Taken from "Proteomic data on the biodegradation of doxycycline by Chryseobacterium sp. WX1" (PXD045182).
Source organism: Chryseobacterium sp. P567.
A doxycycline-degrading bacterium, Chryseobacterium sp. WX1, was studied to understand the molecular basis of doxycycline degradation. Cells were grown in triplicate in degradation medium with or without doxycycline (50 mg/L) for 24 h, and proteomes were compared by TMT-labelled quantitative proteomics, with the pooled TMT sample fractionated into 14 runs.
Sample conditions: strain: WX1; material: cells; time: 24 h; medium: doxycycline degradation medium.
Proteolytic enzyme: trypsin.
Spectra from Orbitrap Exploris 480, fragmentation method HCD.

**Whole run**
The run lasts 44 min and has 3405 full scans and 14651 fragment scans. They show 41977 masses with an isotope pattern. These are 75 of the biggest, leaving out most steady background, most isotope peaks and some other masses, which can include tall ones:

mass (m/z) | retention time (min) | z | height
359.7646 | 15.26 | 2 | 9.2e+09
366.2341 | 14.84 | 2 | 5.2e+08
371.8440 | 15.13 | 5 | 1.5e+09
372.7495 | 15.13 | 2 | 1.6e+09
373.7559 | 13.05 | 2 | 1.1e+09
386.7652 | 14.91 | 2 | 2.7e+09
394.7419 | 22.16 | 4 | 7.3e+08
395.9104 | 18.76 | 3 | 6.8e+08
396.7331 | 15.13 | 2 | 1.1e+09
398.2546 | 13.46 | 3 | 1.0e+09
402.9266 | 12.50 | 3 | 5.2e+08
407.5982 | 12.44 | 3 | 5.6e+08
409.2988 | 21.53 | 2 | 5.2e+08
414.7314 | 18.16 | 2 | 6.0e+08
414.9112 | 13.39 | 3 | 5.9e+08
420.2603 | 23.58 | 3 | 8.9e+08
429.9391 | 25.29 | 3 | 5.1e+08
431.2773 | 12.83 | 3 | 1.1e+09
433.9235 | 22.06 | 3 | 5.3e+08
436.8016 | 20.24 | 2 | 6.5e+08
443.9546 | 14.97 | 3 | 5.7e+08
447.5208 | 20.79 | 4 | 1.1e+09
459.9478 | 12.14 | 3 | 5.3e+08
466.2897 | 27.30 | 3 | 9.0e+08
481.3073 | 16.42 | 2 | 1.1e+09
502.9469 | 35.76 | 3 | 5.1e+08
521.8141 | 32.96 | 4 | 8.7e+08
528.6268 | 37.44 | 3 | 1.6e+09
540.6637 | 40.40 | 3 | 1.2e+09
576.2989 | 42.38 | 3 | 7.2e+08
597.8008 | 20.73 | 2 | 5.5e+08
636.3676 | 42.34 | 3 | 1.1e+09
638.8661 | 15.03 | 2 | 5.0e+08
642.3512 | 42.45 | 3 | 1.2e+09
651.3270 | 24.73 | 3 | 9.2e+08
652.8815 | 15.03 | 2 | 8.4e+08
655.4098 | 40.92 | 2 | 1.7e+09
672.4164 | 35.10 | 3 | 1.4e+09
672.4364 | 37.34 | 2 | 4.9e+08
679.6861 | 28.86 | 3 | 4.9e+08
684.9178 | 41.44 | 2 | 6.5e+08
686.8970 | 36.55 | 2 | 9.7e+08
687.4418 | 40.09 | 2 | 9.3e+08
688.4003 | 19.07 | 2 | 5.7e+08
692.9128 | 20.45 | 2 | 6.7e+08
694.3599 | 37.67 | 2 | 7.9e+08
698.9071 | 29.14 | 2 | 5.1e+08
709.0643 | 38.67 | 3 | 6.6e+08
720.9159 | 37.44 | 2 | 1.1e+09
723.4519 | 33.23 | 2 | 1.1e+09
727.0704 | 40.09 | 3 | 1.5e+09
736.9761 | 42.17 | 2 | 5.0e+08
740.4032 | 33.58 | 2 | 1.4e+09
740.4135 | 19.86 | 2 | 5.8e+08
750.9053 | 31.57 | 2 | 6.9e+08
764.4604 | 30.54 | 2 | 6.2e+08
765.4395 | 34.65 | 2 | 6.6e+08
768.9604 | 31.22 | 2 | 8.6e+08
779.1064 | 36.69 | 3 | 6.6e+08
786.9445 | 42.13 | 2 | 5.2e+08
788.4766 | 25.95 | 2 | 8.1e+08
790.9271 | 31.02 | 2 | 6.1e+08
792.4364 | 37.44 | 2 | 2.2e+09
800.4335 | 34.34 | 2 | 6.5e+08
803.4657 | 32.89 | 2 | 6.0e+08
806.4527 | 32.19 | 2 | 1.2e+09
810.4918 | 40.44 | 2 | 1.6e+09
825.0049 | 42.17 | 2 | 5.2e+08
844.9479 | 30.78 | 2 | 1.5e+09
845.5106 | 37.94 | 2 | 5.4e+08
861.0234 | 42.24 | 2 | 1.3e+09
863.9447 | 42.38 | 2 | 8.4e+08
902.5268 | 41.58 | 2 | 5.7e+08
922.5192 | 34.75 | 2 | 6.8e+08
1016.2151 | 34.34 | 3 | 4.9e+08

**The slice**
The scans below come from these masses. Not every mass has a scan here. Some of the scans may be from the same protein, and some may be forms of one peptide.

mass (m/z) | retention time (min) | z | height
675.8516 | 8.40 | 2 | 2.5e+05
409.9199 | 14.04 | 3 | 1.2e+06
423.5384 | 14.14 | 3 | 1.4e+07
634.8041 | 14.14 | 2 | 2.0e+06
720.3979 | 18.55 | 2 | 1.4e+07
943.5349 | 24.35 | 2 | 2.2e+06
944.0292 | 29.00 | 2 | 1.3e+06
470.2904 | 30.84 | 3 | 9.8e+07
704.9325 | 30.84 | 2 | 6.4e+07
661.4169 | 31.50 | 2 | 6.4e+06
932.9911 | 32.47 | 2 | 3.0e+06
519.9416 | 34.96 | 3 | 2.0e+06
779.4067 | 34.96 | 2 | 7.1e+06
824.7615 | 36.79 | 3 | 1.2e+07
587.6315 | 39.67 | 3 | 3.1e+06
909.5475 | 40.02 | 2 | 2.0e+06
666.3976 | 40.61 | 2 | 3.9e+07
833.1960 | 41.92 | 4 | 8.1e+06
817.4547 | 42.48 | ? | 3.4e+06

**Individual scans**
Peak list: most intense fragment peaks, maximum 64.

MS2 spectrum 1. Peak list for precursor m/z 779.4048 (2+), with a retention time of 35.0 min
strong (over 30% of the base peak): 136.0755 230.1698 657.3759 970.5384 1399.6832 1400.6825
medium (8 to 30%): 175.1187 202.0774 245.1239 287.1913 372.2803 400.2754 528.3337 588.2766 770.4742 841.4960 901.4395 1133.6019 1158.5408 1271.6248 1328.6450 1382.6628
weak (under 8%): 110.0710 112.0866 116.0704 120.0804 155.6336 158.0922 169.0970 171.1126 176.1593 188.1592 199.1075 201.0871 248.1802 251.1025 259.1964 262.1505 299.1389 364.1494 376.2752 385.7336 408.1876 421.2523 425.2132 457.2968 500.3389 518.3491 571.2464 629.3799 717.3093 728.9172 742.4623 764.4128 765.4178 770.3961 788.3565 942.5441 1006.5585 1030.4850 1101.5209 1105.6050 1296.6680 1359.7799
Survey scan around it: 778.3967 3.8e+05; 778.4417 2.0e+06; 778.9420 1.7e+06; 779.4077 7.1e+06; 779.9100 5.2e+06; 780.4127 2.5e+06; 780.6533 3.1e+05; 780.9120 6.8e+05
Leading candidate: (+229.16)-GLGAEIAQ(+0.98)YYSR [good]
Fragment ions:
112.0866 → imm(R-NH3)
136.0755 → imm(Y)
158.0922 → y1-NH3
171.1126 → int. LG
175.1187 → y1
201.0871 → int. AE
230.1698 → tag ion
245.1239 → y2-NH3
251.1025 → int. YS
259.1964 → a1
262.1505 → y2
287.1913 → b1
364.1494 → int. AQ(+0.98)Y
372.2803 → a2
400.2754 → b2
408.1876 → y3-NH3
425.2132 → y3
457.2968 → b3
500.3389 → a4
528.3337 → b4
571.2464 → y4-NH3
588.2766 → y4
629.3799 → a5
657.3759 → b5
770.3961 → parent-H2O++
788.3565 → y6
841.4960 → b7
901.4395 → y7
942.5441 → a8
970.5384 → b8
1030.4850 → y8
1101.5209 → y9
1105.6050 → a9
1133.6019 → b9
1158.5408 → y10
1271.6248 → y11
1296.6680 → b10

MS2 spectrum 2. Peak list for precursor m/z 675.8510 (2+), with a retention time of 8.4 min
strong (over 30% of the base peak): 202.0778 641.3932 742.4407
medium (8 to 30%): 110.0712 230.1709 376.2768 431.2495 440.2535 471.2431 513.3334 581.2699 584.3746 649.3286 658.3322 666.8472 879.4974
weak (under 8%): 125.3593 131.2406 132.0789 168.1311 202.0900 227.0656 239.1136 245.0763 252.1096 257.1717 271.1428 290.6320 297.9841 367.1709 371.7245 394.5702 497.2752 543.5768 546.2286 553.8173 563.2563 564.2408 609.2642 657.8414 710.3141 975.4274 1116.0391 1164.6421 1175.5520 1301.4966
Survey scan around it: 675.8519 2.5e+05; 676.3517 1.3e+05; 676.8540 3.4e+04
Leading candidate: EDLNHTGAHK(+229.16) [firm]
Fragment ions:
110.0712 → imm(H)
227.0656 → b2-H2O
230.1709 → tag ion
239.1136 → int. HT
245.0763 → b2
252.1096 → int. NH
367.1709 → int. HTGA
371.7245 → y5++
376.2768 → y1
431.2495 → y6-H2O++
440.2535 → y6++
497.2752 → y7++
513.3334 → y2
553.8173 → y8++
581.2699 → a5
584.3746 → y3
609.2642 → b5
641.3932 → y4
666.8472 → parent-H2O++
710.3141 → b6
742.4407 → y5
879.4974 → y6
975.4274 → b9

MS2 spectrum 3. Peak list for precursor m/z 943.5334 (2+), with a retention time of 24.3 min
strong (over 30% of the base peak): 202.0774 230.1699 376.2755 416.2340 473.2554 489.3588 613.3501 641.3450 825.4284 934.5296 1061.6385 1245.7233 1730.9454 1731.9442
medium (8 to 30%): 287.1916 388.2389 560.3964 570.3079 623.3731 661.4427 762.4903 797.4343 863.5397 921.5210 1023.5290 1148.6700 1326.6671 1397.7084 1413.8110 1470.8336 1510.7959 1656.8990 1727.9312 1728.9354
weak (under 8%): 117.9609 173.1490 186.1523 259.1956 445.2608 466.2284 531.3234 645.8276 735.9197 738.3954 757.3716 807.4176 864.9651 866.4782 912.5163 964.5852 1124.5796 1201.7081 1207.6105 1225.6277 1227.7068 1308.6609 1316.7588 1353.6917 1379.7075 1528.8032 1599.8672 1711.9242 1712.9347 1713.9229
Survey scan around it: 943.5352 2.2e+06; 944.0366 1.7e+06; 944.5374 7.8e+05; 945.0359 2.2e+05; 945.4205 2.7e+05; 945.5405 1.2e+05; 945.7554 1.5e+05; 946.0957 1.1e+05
Leading candidate: unassigned

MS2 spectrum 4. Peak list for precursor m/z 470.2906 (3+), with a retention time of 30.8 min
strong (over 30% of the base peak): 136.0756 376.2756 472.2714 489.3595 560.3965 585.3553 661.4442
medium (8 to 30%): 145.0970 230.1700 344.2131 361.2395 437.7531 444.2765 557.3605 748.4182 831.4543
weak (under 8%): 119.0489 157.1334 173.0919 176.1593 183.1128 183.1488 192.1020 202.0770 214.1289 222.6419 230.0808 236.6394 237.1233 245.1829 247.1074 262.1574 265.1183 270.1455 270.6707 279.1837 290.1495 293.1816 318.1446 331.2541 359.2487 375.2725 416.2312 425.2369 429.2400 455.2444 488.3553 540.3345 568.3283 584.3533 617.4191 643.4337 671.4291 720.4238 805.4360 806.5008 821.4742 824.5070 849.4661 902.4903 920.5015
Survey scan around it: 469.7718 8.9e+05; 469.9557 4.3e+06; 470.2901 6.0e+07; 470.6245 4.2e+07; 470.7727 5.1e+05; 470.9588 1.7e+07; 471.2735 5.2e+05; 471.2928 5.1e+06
Leading candidate: (+229.16)-NQLYTALK(+229.16) [firm]
Fragment ions:
136.0756 → imm(Y)
145.0970 → int. TA-CO
173.0919 → int. TA
230.1700 → tag ion
237.1233 → int. YT-CO
245.1829 → y2++
247.1074 → int. YT-H2O
265.1183 → int. YT
344.2131 → b1
359.2487 → y1-NH3
376.2756 → y1
444.2765 → a2
455.2444 → b2-NH3
472.2714 → b2
489.3595 → y2
557.3605 → a3
560.3965 → y3
568.3283 → b3-NH3
585.3553 → b3
643.4337 → y4-H2O
661.4442 → y4
720.4238 → a4
748.4182 → b4
806.5008 → y5-H2O
821.4742 → a5
824.5070 → y5
831.4543 → b5-H2O
849.4661 → b5
902.4903 → b6-H2O
920.5015 → b6

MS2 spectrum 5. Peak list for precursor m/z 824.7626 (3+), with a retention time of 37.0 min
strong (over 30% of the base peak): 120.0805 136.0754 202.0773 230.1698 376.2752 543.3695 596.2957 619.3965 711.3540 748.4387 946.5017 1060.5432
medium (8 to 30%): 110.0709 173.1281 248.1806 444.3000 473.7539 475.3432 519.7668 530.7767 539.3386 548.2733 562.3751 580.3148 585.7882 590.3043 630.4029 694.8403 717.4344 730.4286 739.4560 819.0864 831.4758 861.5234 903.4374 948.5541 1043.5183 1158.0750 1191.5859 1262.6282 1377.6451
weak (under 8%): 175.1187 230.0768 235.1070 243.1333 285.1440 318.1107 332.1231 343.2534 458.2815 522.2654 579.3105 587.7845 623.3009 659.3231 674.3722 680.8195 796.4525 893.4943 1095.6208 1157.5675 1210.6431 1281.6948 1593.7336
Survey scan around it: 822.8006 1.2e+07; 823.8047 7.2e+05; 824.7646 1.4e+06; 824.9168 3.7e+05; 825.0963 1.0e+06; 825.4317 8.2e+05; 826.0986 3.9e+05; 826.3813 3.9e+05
Leading candidate: (+229.16)-NLVGSNDNM(+15.99)ADFSLEGSVK(+229.16) isolated at M+1 [good]
Fragment ions:
120.0805 → imm(F)
230.1698 → tag ion
376.2752 → y1
475.3432 → y2
539.3386 → b3-NH3
562.3751 → y3
619.3965 → y4
730.4286 → y5-H2O
748.4387 → y5
796.4525 → b6-H2O
861.5234 → y6
948.5541 → y7
1095.6208 → y8
1210.6431 → y9
1281.6948 → y10

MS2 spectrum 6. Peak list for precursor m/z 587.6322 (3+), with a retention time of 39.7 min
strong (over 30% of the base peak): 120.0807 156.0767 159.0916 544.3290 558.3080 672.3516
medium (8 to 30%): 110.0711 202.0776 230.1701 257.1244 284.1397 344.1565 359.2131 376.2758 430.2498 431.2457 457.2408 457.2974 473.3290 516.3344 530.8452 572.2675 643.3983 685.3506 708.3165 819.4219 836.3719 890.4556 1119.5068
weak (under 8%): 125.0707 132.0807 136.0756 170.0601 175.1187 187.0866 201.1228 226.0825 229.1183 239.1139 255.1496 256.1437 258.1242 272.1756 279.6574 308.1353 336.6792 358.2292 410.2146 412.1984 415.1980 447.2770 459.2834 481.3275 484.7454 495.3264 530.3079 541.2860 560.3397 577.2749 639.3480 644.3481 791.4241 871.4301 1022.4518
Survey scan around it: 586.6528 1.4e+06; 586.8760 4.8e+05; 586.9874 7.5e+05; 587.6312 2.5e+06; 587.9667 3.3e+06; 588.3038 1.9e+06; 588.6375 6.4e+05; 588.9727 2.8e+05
Leading candidate: (+229.16)-EAQNFAWLDLSTH [firm]
Fragment ions:
110.0711 → imm(H)
120.0807 → imm(F)
156.0767 → y1
159.0916 → imm(W)
201.1228 → int. LS
229.1183 → int. LD
230.1701 → tag ion
239.1139 → y2-H2O
257.1244 → y2
258.1242 → int. AW
344.1565 → y3
359.2131 → b1
415.1980 → int. WLD
430.2498 → b2
457.2408 → y4
530.3079 → a3
541.2860 → b3-NH3
558.3080 → b3
572.2675 → y5
672.3516 → b4
685.3506 → y6
791.4241 → a5
819.4219 → b5
871.4301 → y7
890.4556 → b6

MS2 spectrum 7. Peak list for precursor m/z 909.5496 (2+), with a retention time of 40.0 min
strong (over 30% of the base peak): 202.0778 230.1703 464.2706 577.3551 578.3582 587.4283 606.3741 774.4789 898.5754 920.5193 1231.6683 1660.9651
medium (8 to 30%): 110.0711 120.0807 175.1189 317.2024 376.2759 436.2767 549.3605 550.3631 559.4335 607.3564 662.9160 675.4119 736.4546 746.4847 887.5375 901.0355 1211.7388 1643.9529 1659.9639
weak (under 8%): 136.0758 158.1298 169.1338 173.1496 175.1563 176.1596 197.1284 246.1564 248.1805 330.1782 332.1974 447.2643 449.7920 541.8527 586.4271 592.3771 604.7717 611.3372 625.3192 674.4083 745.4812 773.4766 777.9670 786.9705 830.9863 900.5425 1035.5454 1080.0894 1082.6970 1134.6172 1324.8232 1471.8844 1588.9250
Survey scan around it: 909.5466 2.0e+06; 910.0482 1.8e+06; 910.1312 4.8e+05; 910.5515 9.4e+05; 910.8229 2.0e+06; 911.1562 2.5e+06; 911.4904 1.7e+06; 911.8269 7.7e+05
Leading candidate: (+229.16)-K(+229.16)PVDLAEIFTAR [firm]
Fragment ions:
120.0807 → imm(F)
175.1189 → y1
230.1703 → tag ion
246.1564 → y2
330.1782 → y3-NH3
541.8527 → b6++
559.4335 → a1
587.4283 → b1
606.3741 → b7++
607.3564 → y5
625.3192 → int. PVDLAE
662.9160 → b8++
736.4546 → b9++
777.9670 → b10-H2O++
786.9705 → b10++
898.5754 → b4
900.5425 → parent-H2O++
901.0355 → parent-NH3++
920.5193 → y8
1035.5454 → y9
1082.6970 → b6
1134.6172 → y10
1211.7388 → b7
1231.6683 → y11
1324.8232 → b8
1471.8844 → b9

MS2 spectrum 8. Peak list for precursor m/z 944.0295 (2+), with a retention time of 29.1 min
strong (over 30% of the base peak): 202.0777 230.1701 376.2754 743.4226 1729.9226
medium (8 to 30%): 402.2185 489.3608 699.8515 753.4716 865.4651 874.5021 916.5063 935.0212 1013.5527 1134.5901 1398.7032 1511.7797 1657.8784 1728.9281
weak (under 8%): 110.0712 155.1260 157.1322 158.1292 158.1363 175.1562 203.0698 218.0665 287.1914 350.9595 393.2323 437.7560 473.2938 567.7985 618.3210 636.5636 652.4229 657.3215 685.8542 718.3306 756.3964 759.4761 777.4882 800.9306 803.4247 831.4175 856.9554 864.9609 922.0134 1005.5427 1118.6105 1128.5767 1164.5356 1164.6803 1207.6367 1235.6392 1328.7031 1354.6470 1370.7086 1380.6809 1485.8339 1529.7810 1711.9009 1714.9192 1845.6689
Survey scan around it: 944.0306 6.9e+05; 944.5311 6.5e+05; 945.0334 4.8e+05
Leading candidate: (+229.16)-GDK(+229.16)DMETYLK(+229.16) [firm]
Fragment ions:
230.1701 → tag ion
287.1914 → b1
376.2754 → y1
402.2185 → b2
473.2938 → int. DK(+229.16)
489.3608 → y2
567.7985 → b6++
618.3210 → b7++
652.4229 → y3
699.8515 → b8++
743.4226 → y8++
753.4716 → y4
756.3964 → b9++
759.4761 → b3
800.9306 → y9++
874.5021 → b4
935.0212 → parent-H2O++
1005.5427 → b5
1013.5527 → y6
1128.5767 → y7
1134.5901 → b6
1207.6367 → a7
1235.6392 → b7
1370.7086 → a8
1380.6809 → b8-H2O
1398.7032 → b8
1485.8339 → y8
1511.7797 → b9

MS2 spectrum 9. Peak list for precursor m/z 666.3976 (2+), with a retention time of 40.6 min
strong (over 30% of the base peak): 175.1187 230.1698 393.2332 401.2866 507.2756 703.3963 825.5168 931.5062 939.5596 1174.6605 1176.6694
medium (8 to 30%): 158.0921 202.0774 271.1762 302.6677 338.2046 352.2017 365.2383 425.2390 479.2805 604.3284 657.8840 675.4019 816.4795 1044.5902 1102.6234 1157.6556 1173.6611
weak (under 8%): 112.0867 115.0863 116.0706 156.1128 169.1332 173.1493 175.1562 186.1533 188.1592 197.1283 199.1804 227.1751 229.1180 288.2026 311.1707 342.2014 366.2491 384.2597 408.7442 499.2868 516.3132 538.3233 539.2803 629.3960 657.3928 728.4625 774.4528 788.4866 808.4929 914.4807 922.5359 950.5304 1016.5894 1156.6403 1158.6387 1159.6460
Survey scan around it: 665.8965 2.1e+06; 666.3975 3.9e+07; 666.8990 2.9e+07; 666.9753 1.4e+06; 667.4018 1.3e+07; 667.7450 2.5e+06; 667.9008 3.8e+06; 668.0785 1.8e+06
Leading candidate: (+229.16)-YNPVIDLLR [firm]
Fragment ions:
112.0867 → imm(R-NH3)
158.0921 → y1-NH3
169.1332 → int. PV-CO
175.1187 → y1
197.1283 → int. PV
199.1804 → int. LL-CO
227.1751 → int. LL
229.1180 → int. ID
230.1698 → tag ion
271.1762 → y2-NH3
288.2026 → y2
311.1707 → int. NPV
342.2014 → int. IDL
365.2383 → a1
384.2597 → y3-NH3
393.2332 → b1
401.2866 → y3
425.2390 → int. PVID
479.2805 → a2
499.2868 → y4-NH3
507.2756 → b2
516.3132 → y4
538.3233 → int. PVIDL
604.3284 → b3
629.3960 → y5
657.3928 → parent-H2O++
657.8840 → parent-NH3++
675.4019 → a4
703.3963 → b4
728.4625 → y6
788.4866 → a5
808.4929 → y7-NH3
816.4795 → b5
825.5168 → y7
914.4807 → b6-NH3
922.5359 → y8-NH3
931.5062 → b6
939.5596 → y8
1016.5894 → a7
1044.5902 → b7

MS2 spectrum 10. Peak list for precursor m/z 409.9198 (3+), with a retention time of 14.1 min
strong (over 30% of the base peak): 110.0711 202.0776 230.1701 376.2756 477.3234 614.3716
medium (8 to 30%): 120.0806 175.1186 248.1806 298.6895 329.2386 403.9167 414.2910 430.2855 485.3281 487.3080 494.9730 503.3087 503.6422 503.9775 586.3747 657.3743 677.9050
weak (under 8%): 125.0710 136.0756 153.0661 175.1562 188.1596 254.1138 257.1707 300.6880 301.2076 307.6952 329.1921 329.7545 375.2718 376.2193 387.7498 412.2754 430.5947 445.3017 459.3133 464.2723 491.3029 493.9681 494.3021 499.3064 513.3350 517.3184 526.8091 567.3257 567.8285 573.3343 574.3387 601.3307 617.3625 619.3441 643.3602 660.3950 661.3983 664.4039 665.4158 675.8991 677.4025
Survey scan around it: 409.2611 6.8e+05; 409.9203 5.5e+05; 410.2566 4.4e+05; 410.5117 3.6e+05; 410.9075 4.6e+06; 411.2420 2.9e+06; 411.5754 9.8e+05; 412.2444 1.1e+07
Leading candidate: (+229.16)-ALAEHTK(+229.16) [firm]
Fragment ions:
110.0711 → imm(H)
230.1701 → tag ion
298.6895 → y3-H2O++
301.2076 → b1
307.6952 → y3++
376.2193 → b5++
376.2756 → y1
403.9167 → parent-H2O+++
414.2910 → b2
459.3133 → y2-H2O
464.2723 → y6++
477.3234 → y2
485.3281 → b3
586.3747 → a4
614.3716 → b4

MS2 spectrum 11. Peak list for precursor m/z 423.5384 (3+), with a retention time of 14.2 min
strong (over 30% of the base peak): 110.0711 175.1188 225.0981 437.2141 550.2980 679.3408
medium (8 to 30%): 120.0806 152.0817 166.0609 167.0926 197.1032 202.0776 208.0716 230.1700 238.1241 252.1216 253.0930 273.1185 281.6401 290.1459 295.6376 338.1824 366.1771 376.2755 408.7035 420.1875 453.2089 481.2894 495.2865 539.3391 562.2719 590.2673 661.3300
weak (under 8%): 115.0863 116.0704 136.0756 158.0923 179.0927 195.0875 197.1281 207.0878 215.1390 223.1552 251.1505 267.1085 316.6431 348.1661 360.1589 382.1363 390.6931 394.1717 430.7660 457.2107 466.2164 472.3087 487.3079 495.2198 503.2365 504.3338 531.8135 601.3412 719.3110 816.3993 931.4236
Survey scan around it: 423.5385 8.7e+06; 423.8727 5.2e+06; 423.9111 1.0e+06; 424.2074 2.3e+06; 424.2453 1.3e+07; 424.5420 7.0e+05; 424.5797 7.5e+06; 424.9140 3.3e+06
Leading candidate: SHIDHEIFDR [firm]
Fragment ions:
110.0711 → imm(H)
120.0806 → imm(F)
158.0923 → y1-NH3
175.1188 → y1
197.1032 → a2
207.0878 → b2-H2O
223.1552 → int. HI-CO
225.0981 → b2
251.1505 → int. HI
253.0930 → int. DH
267.1085 → int. HE
273.1185 → y2-NH3
290.1459 → y2
295.6376 → b5++
338.1824 → b3
360.1589 → b6++
366.1771 → int. HID
382.1363 → int. DHE
408.7035 → y6++
420.1875 → y3-NH3
437.2141 → y3
453.2089 → b4
457.2107 → y7-H2O++
466.2164 → y7++
495.2198 → int. IDHE
503.2365 → int. HIDH
550.2980 → y4
562.2719 → a5
590.2673 → b5
661.3300 → y5-H2O
679.3408 → y5
719.3110 → b6
816.3993 → y6
931.4236 → y7

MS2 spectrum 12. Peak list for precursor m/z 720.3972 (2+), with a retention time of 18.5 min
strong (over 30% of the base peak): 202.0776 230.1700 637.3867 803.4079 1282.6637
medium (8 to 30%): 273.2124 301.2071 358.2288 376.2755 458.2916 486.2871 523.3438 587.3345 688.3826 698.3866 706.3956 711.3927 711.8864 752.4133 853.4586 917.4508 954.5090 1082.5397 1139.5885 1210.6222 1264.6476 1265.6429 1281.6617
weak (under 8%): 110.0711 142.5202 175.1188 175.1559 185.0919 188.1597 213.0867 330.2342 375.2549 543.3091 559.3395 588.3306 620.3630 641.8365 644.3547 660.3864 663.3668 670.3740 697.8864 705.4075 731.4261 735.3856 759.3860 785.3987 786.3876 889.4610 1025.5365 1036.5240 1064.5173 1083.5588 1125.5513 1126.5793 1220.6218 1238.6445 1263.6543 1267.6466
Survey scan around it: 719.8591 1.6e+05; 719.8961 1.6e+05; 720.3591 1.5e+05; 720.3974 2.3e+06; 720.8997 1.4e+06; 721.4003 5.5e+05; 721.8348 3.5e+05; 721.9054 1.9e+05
Leading candidate: (+229.16)-AGQTTN(+0.98)NFK(+229.16) [firm]
Fragment ions:
230.1700 → tag ion
273.2124 → a1
301.2071 → b1
330.2342 → a2
358.2288 → b2
376.2755 → y1
458.2916 → a3
486.2871 → b3
523.3438 → y2
559.3395 → a4
587.3345 → b4
620.3630 → y3-NH3
637.3867 → y3
660.3864 → a5
670.3740 → b5-H2O
688.3826 → b5
711.3927 → parent-H2O++
711.8864 → parent-NH3++
735.3856 → y4-NH3
752.4133 → y4
785.3987 → b6-H2O
786.3876 → b6-NH3
803.4079 → b6
853.4586 → y5
889.4610 → a7
917.4508 → b7
954.5090 → y6
1036.5240 → a8
1064.5173 → b8
1139.5885 → y8

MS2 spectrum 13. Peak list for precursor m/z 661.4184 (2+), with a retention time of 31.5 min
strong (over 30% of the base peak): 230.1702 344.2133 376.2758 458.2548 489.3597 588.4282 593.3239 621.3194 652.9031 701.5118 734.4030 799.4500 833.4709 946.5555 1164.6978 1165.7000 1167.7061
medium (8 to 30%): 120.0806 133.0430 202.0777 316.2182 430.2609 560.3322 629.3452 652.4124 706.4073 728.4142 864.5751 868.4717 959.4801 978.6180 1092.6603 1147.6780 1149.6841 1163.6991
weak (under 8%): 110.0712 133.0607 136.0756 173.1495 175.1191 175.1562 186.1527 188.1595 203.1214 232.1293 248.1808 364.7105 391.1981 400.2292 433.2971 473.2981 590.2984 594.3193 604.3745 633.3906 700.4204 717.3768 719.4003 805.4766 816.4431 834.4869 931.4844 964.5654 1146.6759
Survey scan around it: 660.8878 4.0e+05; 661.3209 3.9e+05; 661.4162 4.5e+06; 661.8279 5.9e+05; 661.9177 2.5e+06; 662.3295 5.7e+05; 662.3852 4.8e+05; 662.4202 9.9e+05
Leading candidate: (+229.16)-NNYIVLK(+229.16) [firm]
Fragment ions:
136.0756 → imm(Y)
230.1702 → tag ion
316.2182 → a1
344.2133 → b1
376.2758 → y1
391.1981 → int. NYI
430.2609 → a2
458.2548 → b2
489.3597 → y2
588.4282 → y3
593.3239 → a3
621.3194 → b3
652.4124 → parent-H2O++
652.9031 → parent-NH3++
701.5118 → y4
706.4073 → a4
717.3768 → b4-NH3
734.4030 → b4
805.4766 → a5
816.4431 → b5-NH3
833.4709 → b5
864.5751 → y5
946.5555 → b6
978.6180 → y6

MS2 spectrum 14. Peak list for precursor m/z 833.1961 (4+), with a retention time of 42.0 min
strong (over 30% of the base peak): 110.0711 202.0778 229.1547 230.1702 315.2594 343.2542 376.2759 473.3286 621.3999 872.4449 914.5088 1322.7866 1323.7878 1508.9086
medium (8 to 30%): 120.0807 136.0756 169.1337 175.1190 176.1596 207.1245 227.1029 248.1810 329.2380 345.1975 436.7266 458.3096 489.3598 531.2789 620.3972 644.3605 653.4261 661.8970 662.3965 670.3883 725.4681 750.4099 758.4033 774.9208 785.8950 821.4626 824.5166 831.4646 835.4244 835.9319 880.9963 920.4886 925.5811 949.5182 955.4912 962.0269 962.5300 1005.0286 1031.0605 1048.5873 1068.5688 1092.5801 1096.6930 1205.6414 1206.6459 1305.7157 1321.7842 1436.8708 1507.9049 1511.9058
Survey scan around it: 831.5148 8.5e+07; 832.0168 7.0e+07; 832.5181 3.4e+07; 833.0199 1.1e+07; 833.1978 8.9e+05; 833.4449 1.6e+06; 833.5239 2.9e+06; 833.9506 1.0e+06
Leading candidate: (+229.16)-DWINNPVTTHYVIGSVVGPHPFPDLVAR [firm]
Fragment ions:
110.0711 → imm(H)
120.0807 → imm(F)
136.0756 → imm(Y)
175.1190 → y1
230.1702 → tag ion
345.1975 → b1
458.3096 → y4
531.2789 → b2
644.3605 → b3
670.3883 → y6
758.4033 → b4
785.8950 → b11++
835.4244 → b12++
835.9319 → b12++ isotope
872.4449 → b5
914.5088 → y8
920.4886 → b14++
955.4912 → b15-NH3++
962.0269 → y18++
962.5300 → y18++ isotope
1005.0286 → b16-NH3++
1068.5688 → b7
1205.6414 → y11
1206.6459 → y11 isotope

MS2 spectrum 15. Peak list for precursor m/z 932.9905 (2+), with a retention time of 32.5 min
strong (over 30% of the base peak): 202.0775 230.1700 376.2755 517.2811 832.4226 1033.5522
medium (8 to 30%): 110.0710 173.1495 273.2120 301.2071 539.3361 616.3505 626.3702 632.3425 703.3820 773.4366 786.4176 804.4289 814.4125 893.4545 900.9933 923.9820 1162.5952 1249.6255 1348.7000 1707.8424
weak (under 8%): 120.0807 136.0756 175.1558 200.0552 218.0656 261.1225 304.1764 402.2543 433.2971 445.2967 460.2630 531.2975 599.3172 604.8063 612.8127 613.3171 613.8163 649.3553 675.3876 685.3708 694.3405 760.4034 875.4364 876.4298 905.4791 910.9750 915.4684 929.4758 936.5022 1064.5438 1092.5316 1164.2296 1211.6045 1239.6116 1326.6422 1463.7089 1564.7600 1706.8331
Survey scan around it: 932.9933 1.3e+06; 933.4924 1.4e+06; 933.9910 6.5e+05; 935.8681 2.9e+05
Leading candidate: (+229.16)-ATDVSEPYFSYK(+229.16) [firm]
Fragment ions:
120.0807 → imm(F)
136.0756 → imm(Y)
230.1700 → tag ion
261.1225 → int. PY
273.2120 → a1
301.2071 → b1
376.2755 → y1
402.2543 → b2
517.2811 → b3
539.3361 → y2
616.3505 → b4
626.3702 → y3
675.3876 → a5
685.3708 → b5-H2O
703.3820 → b5
773.4366 → y4
804.4289 → a6
814.4125 → b6-H2O
832.4226 → b6
923.9820 → parent-H2O++
929.4758 → b7
936.5022 → y5
1033.5522 → y6
1064.5438 → a8
1092.5316 → b8
1162.5952 → y7
1211.6045 → a9
1239.6116 → b9
1249.6255 → y8
1326.6422 → b10
1348.7000 → y9
1463.7089 → y10
1564.7600 → y11

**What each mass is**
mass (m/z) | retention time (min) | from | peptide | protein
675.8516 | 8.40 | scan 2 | EDLNHTGAHK(+229.16) | trpB
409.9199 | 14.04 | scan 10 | (+229.16)-ALAEHTK(+229.16) | 3'-phosphate/5'-hydroxy nucleic acid ligase (A0A411DPA7)
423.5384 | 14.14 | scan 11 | SHIDHEIFDR | 3'-phosphate/5'-hydroxy nucleic acid ligase (A0A411DPA7)
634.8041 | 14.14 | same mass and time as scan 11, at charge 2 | SHIDHEIFDR | 3'-phosphate/5'-hydroxy nucleic acid ligase (A0A411DPA7)
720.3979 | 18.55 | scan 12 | (+229.16)-AGQTTN(+0.98)NFK(+229.16) | Aminopeptidase (A0A411DMC9)
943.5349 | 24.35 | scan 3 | no label | -
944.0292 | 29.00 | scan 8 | (+229.16)-GDK(+229.16)DMETYLK(+229.16) | trpB
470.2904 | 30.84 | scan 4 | (+229.16)-NQLYTALK(+229.16) | 3'-phosphate/5'-hydroxy nucleic acid ligase (A0A411DPA7)
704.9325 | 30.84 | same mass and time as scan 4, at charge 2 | (+229.16)-NQLYTALK(+229.16) | 3'-phosphate/5'-hydroxy nucleic acid ligase (A0A411DPA7)
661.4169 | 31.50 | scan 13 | (+229.16)-NNYIVLK(+229.16) | T9SS type A sorting domain-containing protein (A0A411DKH1)
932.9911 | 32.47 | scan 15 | (+229.16)-ATDVSEPYFSYK(+229.16) | Aminopeptidase (A0A411DMC9)
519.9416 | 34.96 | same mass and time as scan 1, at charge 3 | (+229.16)-GLGAEIAQ(+0.98)YYSR | 3'-phosphate/5'-hydroxy nucleic acid ligase (A0A411DPA7)
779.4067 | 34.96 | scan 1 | (+229.16)-GLGAEIAQ(+0.98)YYSR | 3'-phosphate/5'-hydroxy nucleic acid ligase (A0A411DPA7)
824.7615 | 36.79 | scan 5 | (+229.16)-NLVGSNDNM(+15.99)ADFSLEGSVK(+229.16) isolated at M+1 | T9SS type A sorting domain-containing protein (A0A411DKH1)
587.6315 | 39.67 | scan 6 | (+229.16)-EAQNFAWLDLSTH | 3'-phosphate/5'-hydroxy nucleic acid ligase (A0A411DPA7)
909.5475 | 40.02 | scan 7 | (+229.16)-K(+229.16)PVDLAEIFTAR | Aminopeptidase (A0A411DMC9)
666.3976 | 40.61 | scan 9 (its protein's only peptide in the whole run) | (+229.16)-YNPVIDLLR | ppk1 (rests on one peptide)
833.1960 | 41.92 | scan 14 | (+229.16)-DWINNPVTTHYVIGSVVGPHPFPDLVAR | trpB
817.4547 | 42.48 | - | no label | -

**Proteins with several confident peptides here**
- Scans 1, 4, 6, 10 and 11: 5 peptides of 3'-phosphate/5'-hydroxy nucleic acid ligase (EU348_13455, A0A411DPA7, Chryseobacterium indologenes). These scans cover residues 99-106, 172-178, 187-196, 258-269 and 280-292 of its 463 residues.
- Scans 2, 8 and 14: 3 peptides of Tryptophan synthase beta chain (trpB, A0A411DLQ0, Chryseobacterium indologenes). These scans cover residues 81-90, 179-206 and 381-390 of its 394 residues.
- Scans 5 and 13: 2 peptides of T9SS type A sorting domain-containing protein (EU348_06560, A0A411DKH1, Chryseobacterium indologenes). These scans cover residues 39-45 and 179-197 of its 269 residues.
- Scans 7, 12 and 15: 3 peptides of Aminopeptidase (EU348_10080, A0A411DMC9, Chryseobacterium indologenes). These scans cover residues 80-91, 139-147 and 269-280 of its 400 residues.